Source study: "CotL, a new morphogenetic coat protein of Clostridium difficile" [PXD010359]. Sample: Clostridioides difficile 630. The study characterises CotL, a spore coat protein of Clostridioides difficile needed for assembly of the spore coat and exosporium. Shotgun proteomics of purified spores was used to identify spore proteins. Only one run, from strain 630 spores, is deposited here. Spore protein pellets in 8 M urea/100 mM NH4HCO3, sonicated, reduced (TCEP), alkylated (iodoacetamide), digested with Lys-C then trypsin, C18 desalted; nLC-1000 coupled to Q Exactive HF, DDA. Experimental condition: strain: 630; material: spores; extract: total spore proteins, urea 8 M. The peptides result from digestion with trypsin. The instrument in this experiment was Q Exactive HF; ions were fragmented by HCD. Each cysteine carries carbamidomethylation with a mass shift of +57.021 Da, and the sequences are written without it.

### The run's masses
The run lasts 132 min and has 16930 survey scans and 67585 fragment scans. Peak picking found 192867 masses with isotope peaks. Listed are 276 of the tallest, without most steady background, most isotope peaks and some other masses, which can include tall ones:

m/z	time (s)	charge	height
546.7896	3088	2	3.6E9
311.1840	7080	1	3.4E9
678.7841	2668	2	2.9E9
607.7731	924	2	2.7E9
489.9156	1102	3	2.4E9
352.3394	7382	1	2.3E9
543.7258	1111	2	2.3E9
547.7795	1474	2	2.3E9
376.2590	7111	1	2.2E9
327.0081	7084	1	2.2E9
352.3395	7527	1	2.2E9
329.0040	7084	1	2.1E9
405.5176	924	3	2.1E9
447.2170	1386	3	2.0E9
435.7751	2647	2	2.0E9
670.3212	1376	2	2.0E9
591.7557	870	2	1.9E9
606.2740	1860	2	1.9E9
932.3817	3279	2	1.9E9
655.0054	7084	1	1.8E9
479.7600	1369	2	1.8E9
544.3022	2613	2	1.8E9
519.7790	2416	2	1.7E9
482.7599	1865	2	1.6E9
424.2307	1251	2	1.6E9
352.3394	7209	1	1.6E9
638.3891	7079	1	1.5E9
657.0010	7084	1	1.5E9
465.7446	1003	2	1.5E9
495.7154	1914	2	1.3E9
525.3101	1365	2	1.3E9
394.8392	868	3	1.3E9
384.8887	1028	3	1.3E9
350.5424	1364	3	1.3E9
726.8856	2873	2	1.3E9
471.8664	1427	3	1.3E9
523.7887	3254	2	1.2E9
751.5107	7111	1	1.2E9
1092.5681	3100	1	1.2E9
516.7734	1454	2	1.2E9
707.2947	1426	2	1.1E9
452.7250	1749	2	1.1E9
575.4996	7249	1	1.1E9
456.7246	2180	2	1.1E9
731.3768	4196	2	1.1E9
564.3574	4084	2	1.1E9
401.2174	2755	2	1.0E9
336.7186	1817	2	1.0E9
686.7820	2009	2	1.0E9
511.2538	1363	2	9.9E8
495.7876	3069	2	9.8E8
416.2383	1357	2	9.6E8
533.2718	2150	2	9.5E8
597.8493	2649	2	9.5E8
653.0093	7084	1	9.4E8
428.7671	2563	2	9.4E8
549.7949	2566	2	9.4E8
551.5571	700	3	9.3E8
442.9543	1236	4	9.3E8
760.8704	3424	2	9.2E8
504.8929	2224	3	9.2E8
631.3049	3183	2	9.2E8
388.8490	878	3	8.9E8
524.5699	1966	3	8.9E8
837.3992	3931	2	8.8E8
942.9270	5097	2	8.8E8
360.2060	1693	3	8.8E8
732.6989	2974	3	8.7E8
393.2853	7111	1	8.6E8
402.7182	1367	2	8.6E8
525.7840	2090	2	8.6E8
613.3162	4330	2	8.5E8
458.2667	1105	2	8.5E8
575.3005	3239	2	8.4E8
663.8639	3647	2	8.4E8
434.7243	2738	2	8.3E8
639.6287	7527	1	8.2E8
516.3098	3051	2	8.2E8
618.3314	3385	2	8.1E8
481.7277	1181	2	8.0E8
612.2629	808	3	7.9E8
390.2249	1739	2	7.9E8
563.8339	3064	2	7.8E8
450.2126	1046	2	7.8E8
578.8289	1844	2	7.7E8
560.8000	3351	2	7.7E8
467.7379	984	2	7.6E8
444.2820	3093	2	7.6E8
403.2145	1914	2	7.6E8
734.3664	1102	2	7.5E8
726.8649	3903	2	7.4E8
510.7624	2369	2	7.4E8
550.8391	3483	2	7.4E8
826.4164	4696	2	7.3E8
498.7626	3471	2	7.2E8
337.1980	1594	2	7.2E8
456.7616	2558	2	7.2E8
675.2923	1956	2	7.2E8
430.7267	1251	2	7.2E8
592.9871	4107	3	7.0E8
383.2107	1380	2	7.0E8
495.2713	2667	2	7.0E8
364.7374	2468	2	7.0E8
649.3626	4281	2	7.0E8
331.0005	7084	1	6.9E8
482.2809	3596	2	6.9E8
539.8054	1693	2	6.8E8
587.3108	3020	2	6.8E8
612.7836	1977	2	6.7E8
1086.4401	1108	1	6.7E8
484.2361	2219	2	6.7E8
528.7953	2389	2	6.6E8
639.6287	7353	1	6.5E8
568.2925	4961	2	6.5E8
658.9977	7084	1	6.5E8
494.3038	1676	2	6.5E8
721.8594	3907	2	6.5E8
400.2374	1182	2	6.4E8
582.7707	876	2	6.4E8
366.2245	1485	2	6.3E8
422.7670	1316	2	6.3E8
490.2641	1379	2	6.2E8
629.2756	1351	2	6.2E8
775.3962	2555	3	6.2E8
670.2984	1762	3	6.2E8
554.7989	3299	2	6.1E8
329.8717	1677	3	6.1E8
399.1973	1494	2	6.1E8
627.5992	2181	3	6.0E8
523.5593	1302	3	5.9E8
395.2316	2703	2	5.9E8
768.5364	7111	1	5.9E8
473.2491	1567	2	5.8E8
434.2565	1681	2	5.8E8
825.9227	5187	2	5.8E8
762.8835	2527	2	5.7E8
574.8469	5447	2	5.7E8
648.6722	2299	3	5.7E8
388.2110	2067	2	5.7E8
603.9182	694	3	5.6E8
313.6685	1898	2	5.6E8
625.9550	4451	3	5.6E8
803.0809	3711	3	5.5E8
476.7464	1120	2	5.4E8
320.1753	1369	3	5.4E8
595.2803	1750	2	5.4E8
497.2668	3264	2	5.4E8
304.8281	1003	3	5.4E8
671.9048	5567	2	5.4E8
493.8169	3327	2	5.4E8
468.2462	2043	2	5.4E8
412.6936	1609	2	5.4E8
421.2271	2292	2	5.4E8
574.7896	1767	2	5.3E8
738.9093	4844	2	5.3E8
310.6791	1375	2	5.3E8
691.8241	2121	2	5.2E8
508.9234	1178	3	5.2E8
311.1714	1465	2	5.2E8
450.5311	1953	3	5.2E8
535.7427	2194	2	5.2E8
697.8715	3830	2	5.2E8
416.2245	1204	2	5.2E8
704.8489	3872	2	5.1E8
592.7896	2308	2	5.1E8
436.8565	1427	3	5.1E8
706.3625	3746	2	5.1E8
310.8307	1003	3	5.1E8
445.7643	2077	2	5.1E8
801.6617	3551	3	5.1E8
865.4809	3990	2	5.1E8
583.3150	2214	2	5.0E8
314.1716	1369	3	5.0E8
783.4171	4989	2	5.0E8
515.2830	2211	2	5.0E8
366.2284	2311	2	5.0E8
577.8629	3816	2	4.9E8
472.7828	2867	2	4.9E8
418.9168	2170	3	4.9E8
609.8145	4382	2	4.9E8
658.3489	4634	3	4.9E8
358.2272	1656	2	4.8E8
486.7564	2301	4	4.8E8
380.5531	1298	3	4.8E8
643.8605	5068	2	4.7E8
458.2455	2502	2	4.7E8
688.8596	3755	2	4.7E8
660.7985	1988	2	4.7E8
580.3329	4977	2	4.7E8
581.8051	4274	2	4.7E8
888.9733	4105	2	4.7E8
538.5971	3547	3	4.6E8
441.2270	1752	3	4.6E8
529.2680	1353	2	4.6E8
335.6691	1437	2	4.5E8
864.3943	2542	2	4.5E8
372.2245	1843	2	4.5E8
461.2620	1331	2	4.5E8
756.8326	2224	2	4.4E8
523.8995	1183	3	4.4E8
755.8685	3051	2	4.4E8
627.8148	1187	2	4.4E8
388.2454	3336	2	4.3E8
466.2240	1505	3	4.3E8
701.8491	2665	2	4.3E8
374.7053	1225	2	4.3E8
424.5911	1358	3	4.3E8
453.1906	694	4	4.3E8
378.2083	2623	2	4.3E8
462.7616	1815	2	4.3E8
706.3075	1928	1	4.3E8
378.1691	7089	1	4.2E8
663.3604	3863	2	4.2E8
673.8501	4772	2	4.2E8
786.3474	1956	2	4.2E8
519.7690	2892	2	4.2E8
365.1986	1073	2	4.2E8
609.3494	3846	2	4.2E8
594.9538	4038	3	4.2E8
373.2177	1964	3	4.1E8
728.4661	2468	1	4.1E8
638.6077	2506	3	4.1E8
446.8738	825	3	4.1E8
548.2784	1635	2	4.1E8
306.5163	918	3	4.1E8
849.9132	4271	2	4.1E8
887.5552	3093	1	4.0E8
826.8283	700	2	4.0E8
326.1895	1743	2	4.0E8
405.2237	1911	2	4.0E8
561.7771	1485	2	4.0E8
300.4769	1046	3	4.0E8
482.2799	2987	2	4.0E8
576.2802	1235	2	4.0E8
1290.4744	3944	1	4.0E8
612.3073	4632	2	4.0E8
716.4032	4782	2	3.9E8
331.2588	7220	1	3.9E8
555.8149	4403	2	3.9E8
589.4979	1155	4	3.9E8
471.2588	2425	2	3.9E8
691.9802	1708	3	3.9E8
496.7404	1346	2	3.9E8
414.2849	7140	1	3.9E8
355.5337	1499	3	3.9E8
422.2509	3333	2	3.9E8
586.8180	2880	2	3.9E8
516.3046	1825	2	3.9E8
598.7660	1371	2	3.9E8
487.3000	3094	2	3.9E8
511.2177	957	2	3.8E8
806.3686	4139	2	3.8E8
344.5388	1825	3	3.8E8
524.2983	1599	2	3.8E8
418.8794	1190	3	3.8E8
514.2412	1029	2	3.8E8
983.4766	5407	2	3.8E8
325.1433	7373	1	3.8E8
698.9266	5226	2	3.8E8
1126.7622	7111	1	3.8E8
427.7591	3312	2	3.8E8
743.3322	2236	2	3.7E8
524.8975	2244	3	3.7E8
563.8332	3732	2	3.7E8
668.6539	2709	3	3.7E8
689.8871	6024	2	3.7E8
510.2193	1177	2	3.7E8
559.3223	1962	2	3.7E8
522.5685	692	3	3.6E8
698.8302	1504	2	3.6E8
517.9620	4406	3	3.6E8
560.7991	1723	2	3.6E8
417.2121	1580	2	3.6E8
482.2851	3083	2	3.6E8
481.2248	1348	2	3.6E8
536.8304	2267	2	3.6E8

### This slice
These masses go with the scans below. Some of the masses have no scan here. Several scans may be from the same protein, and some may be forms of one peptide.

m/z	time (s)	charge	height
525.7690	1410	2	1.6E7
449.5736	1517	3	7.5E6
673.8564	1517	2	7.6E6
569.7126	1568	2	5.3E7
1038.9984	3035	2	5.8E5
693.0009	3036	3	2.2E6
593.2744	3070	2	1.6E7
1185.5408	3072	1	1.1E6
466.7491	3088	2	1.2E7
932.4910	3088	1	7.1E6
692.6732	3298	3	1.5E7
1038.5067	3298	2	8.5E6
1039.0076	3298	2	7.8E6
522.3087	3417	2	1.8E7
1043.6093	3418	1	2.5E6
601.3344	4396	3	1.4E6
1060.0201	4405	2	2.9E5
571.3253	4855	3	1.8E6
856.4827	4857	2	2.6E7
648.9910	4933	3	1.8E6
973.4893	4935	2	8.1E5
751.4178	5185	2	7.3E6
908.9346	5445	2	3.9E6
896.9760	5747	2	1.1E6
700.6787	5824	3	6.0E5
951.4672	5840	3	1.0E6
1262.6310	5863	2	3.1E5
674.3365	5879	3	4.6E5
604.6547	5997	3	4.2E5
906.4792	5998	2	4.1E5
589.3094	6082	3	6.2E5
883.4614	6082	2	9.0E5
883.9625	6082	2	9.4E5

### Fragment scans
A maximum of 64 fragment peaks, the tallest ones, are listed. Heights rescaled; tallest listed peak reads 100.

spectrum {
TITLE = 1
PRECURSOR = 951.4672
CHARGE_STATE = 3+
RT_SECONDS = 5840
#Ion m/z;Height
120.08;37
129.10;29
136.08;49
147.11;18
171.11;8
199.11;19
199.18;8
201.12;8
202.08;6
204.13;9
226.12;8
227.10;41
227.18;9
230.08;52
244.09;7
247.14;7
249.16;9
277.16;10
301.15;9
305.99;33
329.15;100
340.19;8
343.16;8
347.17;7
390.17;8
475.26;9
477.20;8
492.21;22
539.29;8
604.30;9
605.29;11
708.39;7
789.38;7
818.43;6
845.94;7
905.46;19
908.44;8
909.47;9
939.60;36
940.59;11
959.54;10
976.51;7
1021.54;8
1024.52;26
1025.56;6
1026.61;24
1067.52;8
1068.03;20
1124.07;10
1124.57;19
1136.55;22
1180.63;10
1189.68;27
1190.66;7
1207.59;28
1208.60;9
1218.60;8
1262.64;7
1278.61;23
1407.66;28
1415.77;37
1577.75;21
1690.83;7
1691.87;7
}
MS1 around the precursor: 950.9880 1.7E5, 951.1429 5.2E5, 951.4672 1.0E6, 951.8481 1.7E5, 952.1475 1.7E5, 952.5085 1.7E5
Putative IDs:
#1 NDVYILSGEGILGLEAACASLTEKGDR at M+1: 0.90
From: Aminotransferase, alanine--glyoxylate transaminase (CD630_25320, Q182L9)
Ions assigned: {"Imm-Y": 136.08, "GI internal": 171.11, "IL-CO internal": 199.18, "LS internal": 201.12, "a2": 202.08, "IL internal": 227.18, "b2": 230.08, "GEG internal": 244.09, "YI-CO internal": 249.16, "YI internal": 277.16, "a3": 301.15, "b3": 329.15, "y3": 347.17, "y4": 475.26, "b4": 492.21, "y5": 604.30, "b5": 605.29, "y15²⁺": 789.38, "y7": 818.43, "y16²⁺": 845.94, "y8": 905.46, "y9": 976.51, "y21²⁺": 1067.52, "y21²⁺ M+1": 1068.03, "y22²⁺": 1124.07, "y22²⁺ M+1": 1124.57, "y10": 1136.55, "y23²⁺": 1180.63, "y11": 1207.59, "y12": 1278.61, "y13": 1407.66, "y15": 1577.75, "y16": 1690.83}

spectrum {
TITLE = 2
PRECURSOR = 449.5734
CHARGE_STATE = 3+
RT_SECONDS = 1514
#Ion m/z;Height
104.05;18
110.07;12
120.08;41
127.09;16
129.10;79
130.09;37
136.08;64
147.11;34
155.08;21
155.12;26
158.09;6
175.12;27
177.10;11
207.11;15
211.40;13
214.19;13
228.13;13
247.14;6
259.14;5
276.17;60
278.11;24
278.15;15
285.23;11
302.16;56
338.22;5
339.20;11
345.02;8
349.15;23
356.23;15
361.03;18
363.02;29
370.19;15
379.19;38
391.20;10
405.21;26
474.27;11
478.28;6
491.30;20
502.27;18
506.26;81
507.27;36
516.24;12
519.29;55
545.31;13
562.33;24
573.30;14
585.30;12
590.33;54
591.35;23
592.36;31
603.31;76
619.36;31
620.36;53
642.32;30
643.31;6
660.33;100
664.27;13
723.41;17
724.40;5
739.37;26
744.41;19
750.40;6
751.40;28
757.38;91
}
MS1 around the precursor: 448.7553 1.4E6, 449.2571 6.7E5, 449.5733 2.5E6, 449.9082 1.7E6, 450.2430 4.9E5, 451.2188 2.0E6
Putative IDs:
#1 KINYAPGPTETR: 0.99
From: Aminotransferase, alanine--glyoxylate transaminase (CD630_25320, Q182L9)
Ions assigned: {"PG-CO internal": 127.09, "Imm-Y": 136.08, "PG internal": 155.08, "y1-NH3": 158.09, "y1": 175.12, "a2": 214.19, "IN internal": 228.13, "y2-NH3": 259.14, "y2": 276.17, "NY internal": 278.11, "y5²⁺": 302.16, "b3-H2O": 338.22, "b3-NH3": 339.20, "NYA internal": 349.15, "b3": 356.23, "y7-H2O²⁺": 370.19, "y7²⁺": 379.19, "INY internal": 391.20, "y3": 405.21, "a4": 491.30, "b4-NH3": 502.27, "y4": 506.26, "b4": 519.29, "a5": 562.33, "b5-NH3": 573.30, "y5-H2O": 585.30, "b5": 590.33, "y5": 603.31, "y6-H2O": 642.32, "y6": 660.33, "y7-H2O": 739.37, "b7": 744.41, "y7": 757.38}

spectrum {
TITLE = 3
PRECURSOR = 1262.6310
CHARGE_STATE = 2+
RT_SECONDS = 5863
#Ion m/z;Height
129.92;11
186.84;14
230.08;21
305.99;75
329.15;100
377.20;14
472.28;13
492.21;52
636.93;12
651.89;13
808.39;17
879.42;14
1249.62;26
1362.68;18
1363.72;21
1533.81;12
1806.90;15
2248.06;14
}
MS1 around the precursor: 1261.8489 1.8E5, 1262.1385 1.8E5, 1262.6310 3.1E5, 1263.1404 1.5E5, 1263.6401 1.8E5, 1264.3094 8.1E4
Putative IDs:
#1 NDVYILSGEGILGLEAACASLTEK at M+1: 0.90
From: Aminotransferase, alanine--glyoxylate transaminase (CD630_25320, Q182L9)
Ions assigned: {"b2": 230.08, "b3": 329.15, "y3": 377.20, "y4-H2O": 472.28, "b4": 492.21, "y7": 808.39, "y8": 879.42, "y12": 1249.62, "y13": 1362.68}

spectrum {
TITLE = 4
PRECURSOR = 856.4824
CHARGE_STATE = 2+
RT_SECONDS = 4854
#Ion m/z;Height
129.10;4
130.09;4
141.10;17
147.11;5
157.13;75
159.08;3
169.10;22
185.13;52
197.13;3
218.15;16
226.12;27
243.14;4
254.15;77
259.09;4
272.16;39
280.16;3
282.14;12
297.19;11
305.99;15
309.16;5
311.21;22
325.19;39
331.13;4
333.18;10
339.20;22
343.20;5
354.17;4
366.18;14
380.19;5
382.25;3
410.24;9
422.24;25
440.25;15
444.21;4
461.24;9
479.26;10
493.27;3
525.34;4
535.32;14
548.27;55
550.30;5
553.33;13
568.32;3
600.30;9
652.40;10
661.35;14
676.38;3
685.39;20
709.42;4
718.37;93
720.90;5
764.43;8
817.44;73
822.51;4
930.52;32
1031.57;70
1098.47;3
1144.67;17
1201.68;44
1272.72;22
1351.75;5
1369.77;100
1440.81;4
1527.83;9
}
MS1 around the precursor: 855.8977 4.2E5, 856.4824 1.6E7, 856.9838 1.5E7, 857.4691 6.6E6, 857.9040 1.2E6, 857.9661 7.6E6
Putative IDs:
#1 AISAPAGLTIVGISQDAK: 0.99
From: Aminotransferase, alanine--glyoxylate transaminase (CD630_25320, Q182L9)
Ions assigned: {"y1-H2O": 129.10, "y1-NH3": 130.09, "AP-CO internal": 141.10, "y1": 147.11, "a2": 157.13, "SA internal": 159.08, "AP internal": 169.10, "b2": 185.13, "y2": 218.15, "PAG internal": 226.12, "b3-H2O": 254.15, "b3": 272.16, "b4-H2O": 325.19, "SQD internal": 331.13, "y3": 333.18, "PAGL internal": 339.20, "b4": 343.20, "b5-H2O": 422.24, "b5": 440.25, "y4-NH3": 444.21, "y4": 461.24, "b6-H2O": 493.27, "y5": 548.27, "b7-H2O": 550.30, "PAGLTI internal": 553.33, "b7": 568.32, "y6": 661.35, "y14-H2O²⁺": 676.38, "y14²⁺": 685.39, "y7": 718.37, "y15²⁺": 720.90, "y16²⁺": 764.43, "y8": 817.44, "y9": 930.52, "y10": 1031.57, "y11": 1144.67, "y12": 1201.68, "y13": 1272.72, "y14-H2O": 1351.75, "y14": 1369.77, "y15": 1440.81, "y16": 1527.83}

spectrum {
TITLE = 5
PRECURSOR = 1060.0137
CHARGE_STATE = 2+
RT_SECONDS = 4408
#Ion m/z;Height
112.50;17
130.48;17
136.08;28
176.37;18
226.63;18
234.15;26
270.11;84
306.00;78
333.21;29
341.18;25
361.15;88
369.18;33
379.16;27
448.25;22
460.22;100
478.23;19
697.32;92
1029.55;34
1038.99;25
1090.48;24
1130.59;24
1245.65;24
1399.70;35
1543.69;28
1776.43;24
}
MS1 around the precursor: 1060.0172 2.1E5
Putative IDs:
#1 [+43.0058]-YATVVHCDTPTGVLNDVSK: 0.40
#2 anything else: 0.60
From: Aminotransferase, alanine--glyoxylate transaminase (CD630_25320, Q182L9), if the peptide is right
Ions assigned: {"Imm-Y": 136.08, "y2": 234.15, "y3": 333.21, "b3-H2O": 361.15, "b3": 379.16, "y4": 448.25, "b4-H2O": 460.22, "b4": 478.23, "y10": 1029.55, "b9": 1090.48, "y11": 1130.59, "y12": 1245.65}

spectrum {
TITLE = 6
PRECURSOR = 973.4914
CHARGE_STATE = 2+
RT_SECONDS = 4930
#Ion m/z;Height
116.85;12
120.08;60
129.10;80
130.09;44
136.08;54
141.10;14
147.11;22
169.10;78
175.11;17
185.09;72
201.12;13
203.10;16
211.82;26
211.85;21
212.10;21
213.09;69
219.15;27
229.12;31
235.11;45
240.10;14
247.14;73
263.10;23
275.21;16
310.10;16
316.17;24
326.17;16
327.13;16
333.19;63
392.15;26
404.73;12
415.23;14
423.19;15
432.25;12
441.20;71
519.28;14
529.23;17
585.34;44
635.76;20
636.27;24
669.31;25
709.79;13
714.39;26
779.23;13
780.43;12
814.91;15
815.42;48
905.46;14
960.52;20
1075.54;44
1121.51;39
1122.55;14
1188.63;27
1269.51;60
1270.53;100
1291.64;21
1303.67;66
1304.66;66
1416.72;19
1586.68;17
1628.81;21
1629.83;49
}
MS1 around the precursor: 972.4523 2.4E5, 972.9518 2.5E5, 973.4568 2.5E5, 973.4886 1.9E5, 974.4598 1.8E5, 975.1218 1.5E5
Putative IDs:
#1 TTNPDIDIDFVEFYKK at M+1: 0.90
From: Aminotransferase, alanine--glyoxylate transaminase (CD630_25320, Q182L9)
Ions assigned: {"Imm-F": 120.08, "y1-H2O": 129.10, "y1-NH3": 130.09, "Imm-Y": 136.08, "y1": 147.11, "a2": 175.11, "b2-H2O": 185.09, "b2": 203.10, "y2": 275.21, "PDI internal": 326.17, "NPD internal": 327.13, "PDID internal": 441.20, "b5": 529.23, "y4": 585.34, "PDIDID internal": 669.31, "y5": 714.39, "y13²⁺": 814.91, "y13²⁺ M+1": 815.42, "y7": 960.52, "y8": 1075.54, "y9": 1188.63, "y10": 1303.67, "y11": 1416.72, "y13": 1628.81}

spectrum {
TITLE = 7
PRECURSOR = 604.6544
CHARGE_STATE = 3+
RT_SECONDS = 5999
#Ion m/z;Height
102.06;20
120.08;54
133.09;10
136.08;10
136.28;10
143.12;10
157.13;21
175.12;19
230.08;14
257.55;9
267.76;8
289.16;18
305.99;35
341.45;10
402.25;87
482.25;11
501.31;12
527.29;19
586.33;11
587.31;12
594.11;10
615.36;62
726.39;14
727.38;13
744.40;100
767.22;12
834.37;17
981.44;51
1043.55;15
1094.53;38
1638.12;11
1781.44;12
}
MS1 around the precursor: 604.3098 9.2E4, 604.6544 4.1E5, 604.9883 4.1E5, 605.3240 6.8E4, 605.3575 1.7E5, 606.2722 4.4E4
Putative IDs:
#1 ALDNILEEGIENVLNR: 0.99
From: Aminotransferase, alanine--glyoxylate transaminase (CD630_25320, Q182L9)
Ions assigned: {"Imm-E": 102.06, "a2": 157.13, "y1": 175.12, "DN internal": 230.08, "y2": 289.16, "y3": 402.25, "y4": 501.31, "b5": 527.29, "y5": 615.36, "y6-H2O": 726.39, "y6-NH3": 727.38, "y6": 744.40, "y9": 1043.55}

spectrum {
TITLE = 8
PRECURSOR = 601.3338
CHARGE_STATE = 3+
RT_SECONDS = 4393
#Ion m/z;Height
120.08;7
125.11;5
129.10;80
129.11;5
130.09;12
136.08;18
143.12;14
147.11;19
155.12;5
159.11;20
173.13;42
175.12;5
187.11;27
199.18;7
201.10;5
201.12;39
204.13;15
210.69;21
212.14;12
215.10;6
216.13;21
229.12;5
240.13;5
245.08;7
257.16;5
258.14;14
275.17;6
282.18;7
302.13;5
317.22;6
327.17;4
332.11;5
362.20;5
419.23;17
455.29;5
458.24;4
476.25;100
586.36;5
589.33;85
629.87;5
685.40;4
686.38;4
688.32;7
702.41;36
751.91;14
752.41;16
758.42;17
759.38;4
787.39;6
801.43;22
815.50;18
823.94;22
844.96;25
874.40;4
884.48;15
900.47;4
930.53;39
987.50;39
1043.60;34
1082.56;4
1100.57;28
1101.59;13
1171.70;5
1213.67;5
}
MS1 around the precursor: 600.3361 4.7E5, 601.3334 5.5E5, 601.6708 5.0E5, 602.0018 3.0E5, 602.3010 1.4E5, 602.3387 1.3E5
Putative IDs:
#1 LSVDESKIDIILGGSQK: 0.99
From: Aminotransferase, alanine--glyoxylate transaminase (CD630_25320, Q182L9)
Ions assigned: {"y1-H2O": 129.10, "y1-NH3": 130.09, "y1": 147.11, "SV-CO internal": 159.11, "a2": 173.13, "SV internal": 187.11, "b2": 201.12, "VD internal": 215.10, "SK internal": 216.13, "ID internal": 229.12, "DE internal": 245.08, "y2-H2O": 257.16, "y2-NH3": 258.14, "y2": 275.17, "b3-H2O": 282.18, "SVD internal": 302.13, "DES internal": 332.11, "y3": 362.20, "y4": 419.23, "IDII internal": 455.29, "y5-H2O": 458.24, "y5": 476.25, "y11²⁺": 586.36, "y6": 589.33, "y12²⁺": 629.87, "y7": 702.41, "y14²⁺": 751.91, "y14²⁺ M+1": 752.41, "b7": 759.38, "y15²⁺": 801.43, "y8": 815.50, "y16²⁺": 844.96, "y9": 930.53, "b9": 987.50, "y10": 1043.60, "b10-H2O": 1082.56, "b10": 1100.57, "y11": 1171.70, "b11": 1213.67}

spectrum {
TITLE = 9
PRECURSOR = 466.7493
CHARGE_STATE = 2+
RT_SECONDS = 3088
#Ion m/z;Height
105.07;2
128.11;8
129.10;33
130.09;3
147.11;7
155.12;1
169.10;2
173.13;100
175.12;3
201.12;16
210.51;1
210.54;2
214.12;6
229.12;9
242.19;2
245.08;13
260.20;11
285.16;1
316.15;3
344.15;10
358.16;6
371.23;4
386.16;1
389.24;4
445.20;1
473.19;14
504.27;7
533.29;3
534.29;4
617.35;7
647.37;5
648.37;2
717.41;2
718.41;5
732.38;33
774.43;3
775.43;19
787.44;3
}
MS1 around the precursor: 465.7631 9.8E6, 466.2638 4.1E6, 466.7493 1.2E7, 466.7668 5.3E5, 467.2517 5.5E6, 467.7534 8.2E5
Putative IDs:
#1 SIDIDELK: 0.99
From: Aminotransferase, alanine--glyoxylate transaminase (CD630_25320, Q182L9)
Ions assigned: {"y1-H2O": 129.10, "y1-NH3": 130.09, "y1": 147.11, "a2": 173.13, "b2": 201.12, "ID internal": 229.12, "y2-H2O": 242.19, "DE internal": 245.08, "y2": 260.20, "b3": 316.15, "DID internal": 344.15, "IDE internal": 358.16, "y3-H2O": 371.23, "y3": 389.24, "DIDE internal": 473.19, "y4": 504.27, "y5": 617.35, "y6": 732.38}

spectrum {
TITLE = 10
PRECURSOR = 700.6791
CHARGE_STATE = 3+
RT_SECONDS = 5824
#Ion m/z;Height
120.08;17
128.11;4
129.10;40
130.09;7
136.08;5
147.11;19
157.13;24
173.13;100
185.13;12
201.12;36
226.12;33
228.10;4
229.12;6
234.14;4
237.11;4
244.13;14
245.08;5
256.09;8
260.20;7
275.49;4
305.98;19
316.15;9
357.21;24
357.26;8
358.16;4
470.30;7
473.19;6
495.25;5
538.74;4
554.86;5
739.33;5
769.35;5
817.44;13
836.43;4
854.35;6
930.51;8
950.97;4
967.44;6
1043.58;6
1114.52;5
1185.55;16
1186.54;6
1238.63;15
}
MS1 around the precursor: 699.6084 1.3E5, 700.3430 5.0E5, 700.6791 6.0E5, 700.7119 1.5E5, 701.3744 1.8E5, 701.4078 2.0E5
Putative IDs:
#1 SIDIDELKAFLDEDSNFK at M+1: 0.99
From: Aminotransferase, alanine--glyoxylate transaminase (CD630_25320, Q182L9)
Ions assigned: {"Imm-F": 120.08, "y1-H2O": 129.10, "y1-NH3": 130.09, "y1": 147.11, "a2": 173.13, "b2": 201.12, "ID internal": 229.12, "DE internal": 245.08, "b3": 316.15, "IDE internal": 358.16, "DIDE internal": 473.19, "y4": 495.25, "y6": 739.33, "y7": 854.35, "y8": 967.44, "y9": 1114.52, "y10": 1185.55}

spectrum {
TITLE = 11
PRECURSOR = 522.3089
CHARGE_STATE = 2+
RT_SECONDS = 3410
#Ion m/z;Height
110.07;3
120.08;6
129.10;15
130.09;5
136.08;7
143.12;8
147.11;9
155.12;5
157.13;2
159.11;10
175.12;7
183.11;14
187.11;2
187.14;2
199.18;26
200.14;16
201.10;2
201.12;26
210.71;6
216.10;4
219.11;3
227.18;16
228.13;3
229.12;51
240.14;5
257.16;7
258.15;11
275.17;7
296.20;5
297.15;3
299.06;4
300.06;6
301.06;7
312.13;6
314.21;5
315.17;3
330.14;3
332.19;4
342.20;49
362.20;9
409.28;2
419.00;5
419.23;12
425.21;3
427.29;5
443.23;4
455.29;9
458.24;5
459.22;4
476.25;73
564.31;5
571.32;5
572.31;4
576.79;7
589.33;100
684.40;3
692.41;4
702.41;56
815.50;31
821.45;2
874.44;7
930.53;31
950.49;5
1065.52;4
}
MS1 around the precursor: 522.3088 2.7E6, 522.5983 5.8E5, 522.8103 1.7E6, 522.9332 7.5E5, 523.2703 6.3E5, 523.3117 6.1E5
Against scan 8, this peptide measures about 758.38 Da lighter. Recurring here: that scan's y2, y3, y4, y5, y6, y7, y8 and y9. Shifted by that mass: scan 8's b10 to 342.20 (b3 here), b11 to 455.29 (b4 here).
Putative IDs:
#1 IDIILGGSQK: 0.99
From: Aminotransferase, alanine--glyoxylate transaminase (CD630_25320, Q182L9)
Ions assigned: {"y1-H2O": 129.10, "y1-NH3": 130.09, "y1": 147.11, "II-CO internal": 199.18, "a2": 201.12, "SQ internal": 216.10, "II internal": 227.18, "LGG internal": 228.13, "b2": 229.12, "y2-H2O": 257.16, "y2-NH3": 258.15, "y2": 275.17, "a3": 314.21, "LGGS internal": 315.17, "GGSQ internal": 330.14, "b3": 342.20, "y3": 362.20, "y4": 419.23, "a4": 427.29, "b4": 455.29, "y5-H2O": 458.24, "y5-NH3": 459.22, "y5": 476.25, "y6-H2O": 571.32, "y6-NH3": 572.31, "y6": 589.33, "y7-H2O": 684.40, "y7": 702.41, "y8": 815.50, "y9": 930.53}

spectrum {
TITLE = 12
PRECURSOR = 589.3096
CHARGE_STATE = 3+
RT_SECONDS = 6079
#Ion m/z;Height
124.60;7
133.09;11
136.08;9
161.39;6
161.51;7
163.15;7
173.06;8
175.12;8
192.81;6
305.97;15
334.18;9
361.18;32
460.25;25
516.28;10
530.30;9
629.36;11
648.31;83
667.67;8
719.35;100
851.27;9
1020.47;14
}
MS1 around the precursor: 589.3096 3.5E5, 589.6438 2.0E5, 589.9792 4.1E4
Putative IDs:
#1 YGILTVVDSVAGMVGER: 0.90
From: Aminotransferase, alanine--glyoxylate transaminase (CD630_25320, Q182L9)
Ions assigned: {"Imm-Y": 136.08, "y1": 175.12, "b3": 334.18, "y3": 361.18, "y4": 460.25, "b5-H2O": 530.30, "b6-H2O": 629.36, "y6": 648.31, "y7": 719.35, "y10": 1020.47}

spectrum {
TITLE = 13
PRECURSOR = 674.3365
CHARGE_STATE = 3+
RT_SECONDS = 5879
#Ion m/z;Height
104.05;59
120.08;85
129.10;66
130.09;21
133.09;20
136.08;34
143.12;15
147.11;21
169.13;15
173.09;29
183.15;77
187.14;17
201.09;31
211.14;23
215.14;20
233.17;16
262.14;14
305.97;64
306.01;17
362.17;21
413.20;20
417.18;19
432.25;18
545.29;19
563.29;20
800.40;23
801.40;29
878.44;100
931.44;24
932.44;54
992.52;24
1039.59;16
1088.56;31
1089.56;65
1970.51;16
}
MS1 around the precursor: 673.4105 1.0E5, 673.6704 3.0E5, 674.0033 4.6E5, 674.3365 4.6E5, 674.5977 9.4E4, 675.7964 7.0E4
Putative IDs:
#1 KYFPYTMPISDIMGLDK at M+2: 0.90
From: Aminotransferase, alanine--glyoxylate transaminase (CD630_25320, Q182L9)
Ions assigned: {"Imm-M": 104.05, "Imm-F": 120.08, "y1-H2O": 129.10, "y1-NH3": 130.09, "Imm-Y": 136.08, "y1": 147.11, "y2": 262.14, "PISD internal": 413.20, "DIMG internal": 417.18, "y4": 432.25, "y5": 563.29, "b6": 800.40, "b6 M+1": 801.40, "y8": 878.44, "b7": 931.44, "b7 M+1": 932.44, "y10": 1088.56, "y10 M+1": 1089.56}

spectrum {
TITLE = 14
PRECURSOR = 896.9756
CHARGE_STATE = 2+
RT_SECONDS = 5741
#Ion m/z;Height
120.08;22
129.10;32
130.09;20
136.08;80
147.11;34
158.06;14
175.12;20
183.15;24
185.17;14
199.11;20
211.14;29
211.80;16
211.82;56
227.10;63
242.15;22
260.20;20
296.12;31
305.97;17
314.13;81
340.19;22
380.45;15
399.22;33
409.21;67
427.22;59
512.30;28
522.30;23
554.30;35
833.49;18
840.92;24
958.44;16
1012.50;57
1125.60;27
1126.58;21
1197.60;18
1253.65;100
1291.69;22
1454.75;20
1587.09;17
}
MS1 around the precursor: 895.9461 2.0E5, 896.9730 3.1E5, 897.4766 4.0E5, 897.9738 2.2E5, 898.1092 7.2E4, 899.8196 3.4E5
Putative IDs:
#1 IPESIGALELTDYMLK: 0.99
From: Aminotransferase, alanine--glyoxylate transaminase (CD630_25320, Q182L9)
Ions assigned: {"y1-H2O": 129.10, "y1-NH3": 130.09, "Imm-Y": 136.08, "y1": 147.11, "a2": 183.15, "PE-CO internal": 199.11, "b2": 211.14, "PE internal": 227.10, "IGA internal": 242.15, "y2": 260.20, "PES-H2O internal": 296.12, "PES internal": 314.13, "b3": 340.19, "b4-H2O": 409.21, "b4": 427.22, "b5-H2O": 522.30, "y4": 554.30, "y8": 1012.50, "y9": 1125.60, "y11": 1253.65}

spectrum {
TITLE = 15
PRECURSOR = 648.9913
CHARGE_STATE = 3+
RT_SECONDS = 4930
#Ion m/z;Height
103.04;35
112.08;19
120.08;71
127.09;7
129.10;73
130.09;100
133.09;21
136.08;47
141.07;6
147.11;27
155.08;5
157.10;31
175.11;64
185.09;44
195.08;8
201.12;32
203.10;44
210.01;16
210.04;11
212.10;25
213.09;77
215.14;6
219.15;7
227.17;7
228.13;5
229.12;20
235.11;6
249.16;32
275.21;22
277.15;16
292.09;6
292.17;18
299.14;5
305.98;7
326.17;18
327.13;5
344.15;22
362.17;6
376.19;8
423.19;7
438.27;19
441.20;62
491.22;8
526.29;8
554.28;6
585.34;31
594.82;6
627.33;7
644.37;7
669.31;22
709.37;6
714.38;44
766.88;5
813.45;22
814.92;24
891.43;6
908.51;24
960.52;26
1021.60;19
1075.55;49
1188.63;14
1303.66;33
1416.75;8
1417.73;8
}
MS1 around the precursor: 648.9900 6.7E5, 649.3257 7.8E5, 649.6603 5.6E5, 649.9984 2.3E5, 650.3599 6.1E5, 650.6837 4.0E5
Putative IDs:
#1 TTNPDIDIDFVEFYKK: 0.99
From: Aminotransferase, alanine--glyoxylate transaminase (CD630_25320, Q182L9)
Ions assigned: {"Imm-F": 120.08, "y1-H2O": 129.10, "y1-NH3": 130.09, "Imm-Y": 136.08, "y1": 147.11, "a2": 175.11, "b2-H2O": 185.09, "DI-CO internal": 201.12, "b2": 203.10, "NP internal": 212.10, "PD internal": 213.09, "DI internal": 229.12, "y2": 275.21, "YK internal": 292.17, "b3-H2O": 299.14, "PDI internal": 326.17, "NPD internal": 327.13, "DID internal": 344.15, "DFV internal": 362.17, "y3": 438.27, "PDID internal": 441.20, "DIDF internal": 491.22, "y4": 585.34, "y9²⁺": 594.82, "PDIDID internal": 669.31, "y5": 714.38, "y6": 813.45, "y13²⁺": 814.92, "b15-NH3²⁺": 891.43, "y7": 960.52, "y8": 1075.55, "y9": 1188.63, "y10": 1303.66, "y11": 1416.75}

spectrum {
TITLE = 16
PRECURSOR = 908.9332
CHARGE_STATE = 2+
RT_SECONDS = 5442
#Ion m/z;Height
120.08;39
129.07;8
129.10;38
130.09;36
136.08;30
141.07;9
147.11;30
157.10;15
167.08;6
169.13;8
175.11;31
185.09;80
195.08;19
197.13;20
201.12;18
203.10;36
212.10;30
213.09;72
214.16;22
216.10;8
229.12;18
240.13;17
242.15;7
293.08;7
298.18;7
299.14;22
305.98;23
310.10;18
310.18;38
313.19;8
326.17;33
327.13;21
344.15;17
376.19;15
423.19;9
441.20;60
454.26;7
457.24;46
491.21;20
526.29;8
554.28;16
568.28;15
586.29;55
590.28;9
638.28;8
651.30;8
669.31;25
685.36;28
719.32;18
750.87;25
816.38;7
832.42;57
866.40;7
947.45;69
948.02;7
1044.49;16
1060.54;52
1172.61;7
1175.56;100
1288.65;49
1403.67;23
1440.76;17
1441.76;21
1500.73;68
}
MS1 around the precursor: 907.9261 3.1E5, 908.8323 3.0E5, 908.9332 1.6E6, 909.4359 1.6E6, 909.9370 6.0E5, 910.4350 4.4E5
Against scan 15, this peptide measures about 128.10 Da lighter. The peaks in common include that scan's b2 and y1. Moved by the same mass: scan 15's y3 to 310.18 (y2 here), y4 to 457.24 (y3 here), y5 to 586.29 (y4 here), y6 to 685.36 (y5 here), y7 to 832.42 (y6 here).
Putative IDs:
#1 TTNPDIDIDFVEFYK: 0.99
From: Aminotransferase, alanine--glyoxylate transaminase (CD630_25320, Q182L9)
Ions assigned: {"Imm-F": 120.08, "y1-H2O": 129.10, "y1-NH3": 130.09, "Imm-Y": 136.08, "y1": 147.11, "a2": 175.11, "b2-H2O": 185.09, "DI-CO internal": 201.12, "b2": 203.10, "NP internal": 212.10, "PD internal": 213.09, "TN internal": 216.10, "DI internal": 229.12, "b3-H2O": 299.14, "y2": 310.18, "PDI internal": 326.17, "NPD internal": 327.13, "DID internal": 344.15, "IDF internal": 376.19, "PDID internal": 441.20, "y3": 457.24, "DIDF internal": 491.21, "PDIDI internal": 554.28, "y4-H2O": 568.28, "y4": 586.29, "PDIDID internal": 669.31, "y5": 685.36, "y12²⁺": 750.87, "y6": 832.42, "y7": 947.45, "y8": 1060.54, "y9": 1175.56, "y10": 1288.65, "y11": 1403.67, "y12": 1500.73}

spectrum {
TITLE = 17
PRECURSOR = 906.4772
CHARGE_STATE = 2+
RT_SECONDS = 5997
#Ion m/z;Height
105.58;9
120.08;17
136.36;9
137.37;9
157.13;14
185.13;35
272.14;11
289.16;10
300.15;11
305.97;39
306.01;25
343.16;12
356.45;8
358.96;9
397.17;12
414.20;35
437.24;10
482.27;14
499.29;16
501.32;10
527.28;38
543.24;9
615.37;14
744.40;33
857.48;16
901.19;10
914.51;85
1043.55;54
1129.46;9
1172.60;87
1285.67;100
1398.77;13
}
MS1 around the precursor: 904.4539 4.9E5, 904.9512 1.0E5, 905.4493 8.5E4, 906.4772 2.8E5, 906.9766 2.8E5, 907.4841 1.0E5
Same neutral mass as scan 7, in a different charge state and at about the same time. Recurring here: scan 7's b5, y2, y4, y5, y6 and y9.
Putative IDs:
#1 ALDNILEEGIENVLNR: 0.99
From: Aminotransferase, alanine--glyoxylate transaminase (CD630_25320, Q182L9)
Ions assigned: {"a2": 157.13, "b2": 185.13, "y2-NH3": 272.14, "y2": 289.16, "b3": 300.15, "LDN internal": 343.16, "b4-NH3": 397.17, "b4": 414.20, "a5": 499.29, "y4": 501.32, "b5": 527.28, "y5": 615.37, "y6": 744.40, "y7": 857.48, "y8": 914.51, "y9": 1043.55, "y10": 1172.60, "y11": 1285.67, "y12": 1398.77}

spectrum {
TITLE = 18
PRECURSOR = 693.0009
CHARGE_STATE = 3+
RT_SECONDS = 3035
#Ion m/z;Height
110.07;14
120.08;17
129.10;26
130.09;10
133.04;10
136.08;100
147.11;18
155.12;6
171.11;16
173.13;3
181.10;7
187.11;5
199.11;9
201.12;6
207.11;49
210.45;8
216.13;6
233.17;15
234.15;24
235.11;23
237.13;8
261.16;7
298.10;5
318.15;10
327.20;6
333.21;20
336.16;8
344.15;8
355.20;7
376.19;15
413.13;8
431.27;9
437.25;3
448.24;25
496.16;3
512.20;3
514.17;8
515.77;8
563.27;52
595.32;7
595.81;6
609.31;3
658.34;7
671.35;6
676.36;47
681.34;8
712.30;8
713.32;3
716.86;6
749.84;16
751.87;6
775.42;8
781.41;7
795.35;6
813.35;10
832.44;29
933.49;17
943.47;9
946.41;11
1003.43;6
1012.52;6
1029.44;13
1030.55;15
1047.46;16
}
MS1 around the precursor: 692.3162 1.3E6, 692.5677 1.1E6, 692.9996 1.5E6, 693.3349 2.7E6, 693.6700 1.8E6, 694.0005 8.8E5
Putative IDs:
#1 YATVVHCDTPTGVLN[+0.9840]DVSK: 0.99
From: Aminotransferase, alanine--glyoxylate transaminase (CD630_25320, Q182L9)
Ions assigned: {"Imm-H": 110.07, "y1-H2O": 129.10, "y1-NH3": 130.09, "Imm-C(cam)": 133.04, "Imm-Y": 136.08, "y1": 147.11, "TP-CO internal": 171.11, "TV-CO internal": 173.13, "TP-H2O internal": 181.10, "VS internal": 187.11, "TP internal": 199.11, "TV internal": 201.12, "a2": 207.11, "y2-H2O": 216.13, "y2": 234.15, "b2": 235.11, "VH internal": 237.13, "HC internal": 298.10, "b3-H2O": 318.15, "y3": 333.21, "b3": 336.16, "LN[+0.9840]D internal": 344.15, "PTGV internal": 355.20, "HCD internal": 413.13, "TVVH internal": 437.25, "y4": 448.24, "VHCD internal": 512.20, "HCDT internal": 514.17, "y10²⁺": 515.77, "y5": 563.27, "y6-H2O": 658.34, "b6": 671.35, "y6": 676.36, "y7": 775.42, "y8": 832.44, "y9": 933.49, "b8": 946.41, "y10-H2O": 1012.52, "b9-H2O": 1029.44, "y10": 1030.55, "b9": 1047.46}

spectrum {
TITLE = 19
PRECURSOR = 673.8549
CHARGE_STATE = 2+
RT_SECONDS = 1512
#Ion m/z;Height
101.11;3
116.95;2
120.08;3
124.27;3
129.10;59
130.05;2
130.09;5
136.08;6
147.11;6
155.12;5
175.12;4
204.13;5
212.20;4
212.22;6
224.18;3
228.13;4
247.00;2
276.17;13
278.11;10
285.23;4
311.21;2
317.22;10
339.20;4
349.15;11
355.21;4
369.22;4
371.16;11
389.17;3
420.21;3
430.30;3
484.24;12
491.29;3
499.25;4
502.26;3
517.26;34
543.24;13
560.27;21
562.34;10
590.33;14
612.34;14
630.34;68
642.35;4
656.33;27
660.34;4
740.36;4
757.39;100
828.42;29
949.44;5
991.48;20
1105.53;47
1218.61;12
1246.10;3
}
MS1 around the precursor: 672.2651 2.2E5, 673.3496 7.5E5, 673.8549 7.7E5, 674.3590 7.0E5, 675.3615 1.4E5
The same neutral mass as scan 2, in a different charge state and at about the same time. The peaks in common include that scan's b5, y1, y2, y6 and y7.
Putative IDs:
#1 KINYAPGPTETR: 0.99
From: Aminotransferase, alanine--glyoxylate transaminase (CD630_25320, Q182L9)
Ions assigned: {"a1": 101.11, "Imm-Y": 136.08, "y1": 175.12, "b2-H2O": 224.18, "IN internal": 228.13, "y2": 276.17, "NY internal": 278.11, "b3-NH3": 339.20, "NYA internal": 349.15, "b4-NH3": 502.26, "a5": 562.34, "b5": 590.33, "y6": 660.34, "y7-NH3": 740.36, "y7": 757.39, "y8": 828.42, "y9": 991.48, "y10": 1105.53, "y11": 1218.61}

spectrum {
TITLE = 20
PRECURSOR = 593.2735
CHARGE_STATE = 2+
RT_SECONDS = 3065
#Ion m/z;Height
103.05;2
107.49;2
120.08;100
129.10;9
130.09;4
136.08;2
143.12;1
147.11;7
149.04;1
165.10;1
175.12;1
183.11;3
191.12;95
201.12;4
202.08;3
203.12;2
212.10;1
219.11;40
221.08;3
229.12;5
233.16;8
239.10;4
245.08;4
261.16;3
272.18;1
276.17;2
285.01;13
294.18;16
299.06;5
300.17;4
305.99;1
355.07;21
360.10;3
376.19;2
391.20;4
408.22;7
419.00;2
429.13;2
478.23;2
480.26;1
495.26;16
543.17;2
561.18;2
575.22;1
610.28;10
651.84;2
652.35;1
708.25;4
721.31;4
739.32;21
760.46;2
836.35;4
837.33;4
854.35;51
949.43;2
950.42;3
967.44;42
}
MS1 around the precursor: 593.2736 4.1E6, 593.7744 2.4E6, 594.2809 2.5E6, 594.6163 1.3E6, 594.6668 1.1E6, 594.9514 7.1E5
Putative IDs:
#1 AFLDEDSNFK: 0.99
From: Aminotransferase, alanine--glyoxylate transaminase (CD630_25320, Q182L9)
Ions assigned: {"Imm-F": 120.08, "y1-H2O": 129.10, "y1-NH3": 130.09, "y1": 147.11, "a2": 191.12, "LD-CO internal": 201.12, "SN internal": 202.08, "b2": 219.11, "LD internal": 229.12, "FL-CO internal": 233.16, "DE internal": 245.08, "FL internal": 261.16, "y2-H2O": 276.17, "y2": 294.18, "DED internal": 360.10, "FLD internal": 376.19, "y3-NH3": 391.20, "y3": 408.22, "y4-NH3": 478.23, "y4": 495.26, "y5": 610.28, "y6-H2O": 721.31, "y6": 739.32, "y7-H2O": 836.35, "y7-NH3": 837.33, "y7": 854.35, "y8-H2O": 949.43, "y8-NH3": 950.42, "y8": 967.44}

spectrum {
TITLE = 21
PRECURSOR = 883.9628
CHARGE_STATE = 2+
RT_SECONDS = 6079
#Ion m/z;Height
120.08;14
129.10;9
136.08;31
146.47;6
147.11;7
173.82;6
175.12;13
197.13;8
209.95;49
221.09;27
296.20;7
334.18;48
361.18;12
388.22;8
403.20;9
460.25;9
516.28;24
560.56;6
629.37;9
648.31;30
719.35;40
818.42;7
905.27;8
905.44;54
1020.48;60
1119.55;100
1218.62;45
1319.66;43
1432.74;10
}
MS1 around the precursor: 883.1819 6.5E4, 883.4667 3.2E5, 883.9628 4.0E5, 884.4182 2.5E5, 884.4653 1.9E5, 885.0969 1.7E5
Putative IDs:
#1 YGILTVVDSVAGMVGER at M+1: 0.99
From: Aminotransferase, alanine--glyoxylate transaminase (CD630_25320, Q182L9)
Ions assigned: {"Imm-Y": 136.08, "y1": 175.12, "b2": 221.09, "b3": 334.18, "y3": 361.18, "y4": 460.25, "b6-H2O": 629.37, "y6": 648.31, "y7": 719.35, "y8": 818.42, "y9": 905.44, "y10": 1020.48, "y11": 1119.55, "y12": 1218.62, "y13": 1319.66, "y14": 1432.74}

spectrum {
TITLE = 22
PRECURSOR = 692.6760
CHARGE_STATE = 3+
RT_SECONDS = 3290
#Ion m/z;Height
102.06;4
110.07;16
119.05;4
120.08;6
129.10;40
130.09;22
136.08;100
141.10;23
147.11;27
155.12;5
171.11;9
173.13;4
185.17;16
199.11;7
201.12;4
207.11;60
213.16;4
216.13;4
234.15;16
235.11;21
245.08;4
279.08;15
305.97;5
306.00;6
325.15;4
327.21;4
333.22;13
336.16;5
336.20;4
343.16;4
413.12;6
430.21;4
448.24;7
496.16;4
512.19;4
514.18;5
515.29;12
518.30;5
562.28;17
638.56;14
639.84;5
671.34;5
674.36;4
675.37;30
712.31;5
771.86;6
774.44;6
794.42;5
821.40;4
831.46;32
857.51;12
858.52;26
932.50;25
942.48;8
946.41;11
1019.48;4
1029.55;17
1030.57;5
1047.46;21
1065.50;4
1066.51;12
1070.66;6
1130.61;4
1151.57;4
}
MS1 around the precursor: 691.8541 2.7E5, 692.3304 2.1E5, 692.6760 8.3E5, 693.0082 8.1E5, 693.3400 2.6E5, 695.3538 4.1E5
Against scan 18, the neutral mass is about 0.97 Da lighter. Shared peaks include scan 18's b2, b3, b8, b9, y1, y2, y3 and y4. Moved by the same mass: scan 18's y5 to 562.28, y6 to 675.37, y7 to 774.44, y8 to 831.46, y9 to 932.50.
Putative IDs:
#1 YATVVHCDTPTGVLNDVSK: 0.99
From: Aminotransferase, alanine--glyoxylate transaminase (CD630_25320, Q182L9)
Ions assigned: {"Imm-H": 110.07, "y1-H2O": 129.10, "y1-NH3": 130.09, "Imm-Y": 136.08, "y1": 147.11, "TP-CO internal": 171.11, "TV-CO internal": 173.13, "VL-CO internal": 185.17, "TP internal": 199.11, "TV internal": 201.12, "a2": 207.11, "VL internal": 213.16, "y2-H2O": 216.13, "y2": 234.15, "b2": 235.11, "VLN internal": 327.21, "y3": 333.22, "b3": 336.16, "LND internal": 343.16, "HCD internal": 413.12, "y4": 448.24, "VHCD internal": 512.19, "y10²⁺": 515.29, "y5": 562.28, "y6": 675.37, "y14²⁺": 771.86, "y7": 774.44, "y15²⁺": 821.40, "y8": 831.46, "y9": 932.50, "b8": 946.41, "b9": 1047.46, "y11": 1130.61}

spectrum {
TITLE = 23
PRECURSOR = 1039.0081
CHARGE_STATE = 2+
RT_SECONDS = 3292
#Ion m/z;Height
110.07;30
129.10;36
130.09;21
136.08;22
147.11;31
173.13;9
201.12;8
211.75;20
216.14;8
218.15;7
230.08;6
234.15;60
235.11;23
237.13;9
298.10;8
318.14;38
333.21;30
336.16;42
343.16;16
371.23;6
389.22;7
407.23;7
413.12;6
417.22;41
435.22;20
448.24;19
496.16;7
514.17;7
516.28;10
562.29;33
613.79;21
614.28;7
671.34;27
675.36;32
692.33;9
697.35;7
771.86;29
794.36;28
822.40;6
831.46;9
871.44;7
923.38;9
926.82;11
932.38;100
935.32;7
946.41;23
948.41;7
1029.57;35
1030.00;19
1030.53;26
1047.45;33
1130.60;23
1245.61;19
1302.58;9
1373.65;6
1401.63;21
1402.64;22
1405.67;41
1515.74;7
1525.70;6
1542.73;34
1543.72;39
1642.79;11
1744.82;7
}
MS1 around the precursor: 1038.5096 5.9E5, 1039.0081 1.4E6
Putative IDs:
#1 YATVVHCDTPTGVLNDVSK at M+1: 0.99
From: Aminotransferase, alanine--glyoxylate transaminase (CD630_25320, Q182L9)
Ions assigned: {"Imm-H": 110.07, "y1-H2O": 129.10, "y1-NH3": 130.09, "Imm-Y": 136.08, "y1": 147.11, "TV-CO internal": 173.13, "TV internal": 201.12, "y2-H2O": 216.14, "ND internal": 230.08, "y2": 234.15, "b2": 235.11, "VH internal": 237.13, "HC internal": 298.10, "b3-H2O": 318.14, "y3": 333.21, "b3": 336.16, "LND internal": 343.16, "ATVV internal": 371.23, "a4": 407.23, "HCD internal": 413.12, "b4-H2O": 417.22, "b4": 435.22, "y4": 448.24, "HCDT internal": 514.17, "b5-H2O": 516.28, "y5": 562.29, "b11-H2O²⁺": 614.28, "b6": 671.34, "y6": 675.36, "b13-H2O²⁺": 692.33, "y14²⁺": 771.86, "y8": 831.46, "b8": 946.41, "y10": 1029.57, "precursor-NH3²⁺": 1030.00, "b9": 1047.45, "y11": 1130.60, "y12": 1245.61, "b12": 1302.58, "a13": 1373.65, "b13": 1401.63, "b13 M+1": 1402.64, "y13": 1405.67, "y14-NH3": 1525.70, "y14": 1542.73}

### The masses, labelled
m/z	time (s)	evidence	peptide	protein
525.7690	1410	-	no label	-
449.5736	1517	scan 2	KINYAPGPTETR	Aminotransferase, alanine--glyoxylate transaminase (Q182L9)
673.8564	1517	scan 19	KINYAPGPTETR	Aminotransferase, alanine--glyoxylate transaminase (Q182L9)
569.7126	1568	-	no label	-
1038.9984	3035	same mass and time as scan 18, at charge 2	YATVVHCDTPTGVLN[+0.9840]DVSK	Aminotransferase, alanine--glyoxylate transaminase (Q182L9)
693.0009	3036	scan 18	YATVVHCDTPTGVLN[+0.9840]DVSK	Aminotransferase, alanine--glyoxylate transaminase (Q182L9)
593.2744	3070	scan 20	AFLDEDSNFK	Aminotransferase, alanine--glyoxylate transaminase (Q182L9)
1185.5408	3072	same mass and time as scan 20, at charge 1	AFLDEDSNFK	Aminotransferase, alanine--glyoxylate transaminase (Q182L9)
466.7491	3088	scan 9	SIDIDELK	Aminotransferase, alanine--glyoxylate transaminase (Q182L9)
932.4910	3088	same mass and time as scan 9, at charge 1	SIDIDELK	Aminotransferase, alanine--glyoxylate transaminase (Q182L9)
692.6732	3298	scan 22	YATVVHCDTPTGVLNDVSK	Aminotransferase, alanine--glyoxylate transaminase (Q182L9)
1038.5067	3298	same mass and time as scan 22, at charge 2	YATVVHCDTPTGVLNDVSK	Aminotransferase, alanine--glyoxylate transaminase (Q182L9)
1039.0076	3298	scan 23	YATVVHCDTPTGVLNDVSK at M+1	Aminotransferase, alanine--glyoxylate transaminase (Q182L9)
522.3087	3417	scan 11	IDIILGGSQK	Aminotransferase, alanine--glyoxylate transaminase (Q182L9)
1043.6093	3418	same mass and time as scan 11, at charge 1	IDIILGGSQK	Aminotransferase, alanine--glyoxylate transaminase (Q182L9)
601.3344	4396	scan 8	LSVDESKIDIILGGSQK	Aminotransferase, alanine--glyoxylate transaminase (Q182L9)
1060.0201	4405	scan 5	[+43.0058]-YATVVHCDTPTGVLNDVSK (only a guess)	Aminotransferase, alanine--glyoxylate transaminase (Q182L9), if the peptide is right
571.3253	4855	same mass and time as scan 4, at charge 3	AISAPAGLTIVGISQDAK	Aminotransferase, alanine--glyoxylate transaminase (Q182L9)
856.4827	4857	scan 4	AISAPAGLTIVGISQDAK	Aminotransferase, alanine--glyoxylate transaminase (Q182L9)
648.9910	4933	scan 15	TTNPDIDIDFVEFYKK	Aminotransferase, alanine--glyoxylate transaminase (Q182L9)
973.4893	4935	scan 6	TTNPDIDIDFVEFYKK at M+1	Aminotransferase, alanine--glyoxylate transaminase (Q182L9)
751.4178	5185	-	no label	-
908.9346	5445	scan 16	TTNPDIDIDFVEFYK	Aminotransferase, alanine--glyoxylate transaminase (Q182L9)
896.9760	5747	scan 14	IPESIGALELTDYMLK	Aminotransferase, alanine--glyoxylate transaminase (Q182L9)
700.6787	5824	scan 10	SIDIDELKAFLDEDSNFK at M+1	Aminotransferase, alanine--glyoxylate transaminase (Q182L9)
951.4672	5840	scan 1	NDVYILSGEGILGLEAACASLTEKGDR at M+1	Aminotransferase, alanine--glyoxylate transaminase (Q182L9)
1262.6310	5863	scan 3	NDVYILSGEGILGLEAACASLTEK at M+1	Aminotransferase, alanine--glyoxylate transaminase (Q182L9)
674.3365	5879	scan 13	KYFPYTMPISDIMGLDK at M+2	Aminotransferase, alanine--glyoxylate transaminase (Q182L9)
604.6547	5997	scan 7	ALDNILEEGIENVLNR	Aminotransferase, alanine--glyoxylate transaminase (Q182L9)
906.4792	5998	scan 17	ALDNILEEGIENVLNR	Aminotransferase, alanine--glyoxylate transaminase (Q182L9)
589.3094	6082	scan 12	YGILTVVDSVAGMVGER	Aminotransferase, alanine--glyoxylate transaminase (Q182L9)
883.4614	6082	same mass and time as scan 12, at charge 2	YGILTVVDSVAGMVGER	Aminotransferase, alanine--glyoxylate transaminase (Q182L9)
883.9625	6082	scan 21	YGILTVVDSVAGMVGER at M+1	Aminotransferase, alanine--glyoxylate transaminase (Q182L9)

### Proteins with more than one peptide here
- Scans 1, 2, 3, 4, 6, 7, 8, 9, 10, 11, 12, 13, 14, 15, 16, 17, 18, 19, 20, 21, 22 and 23: 16 peptides of Aminotransferase, alanine--glyoxylate transaminase (CD630_25320, Q182L9). These scans cover residues 4-15, 26-41, 54-80, 114-150, 158-209, 236-268 and 302-317 of its 380 residues. Scan 5 may belong here too.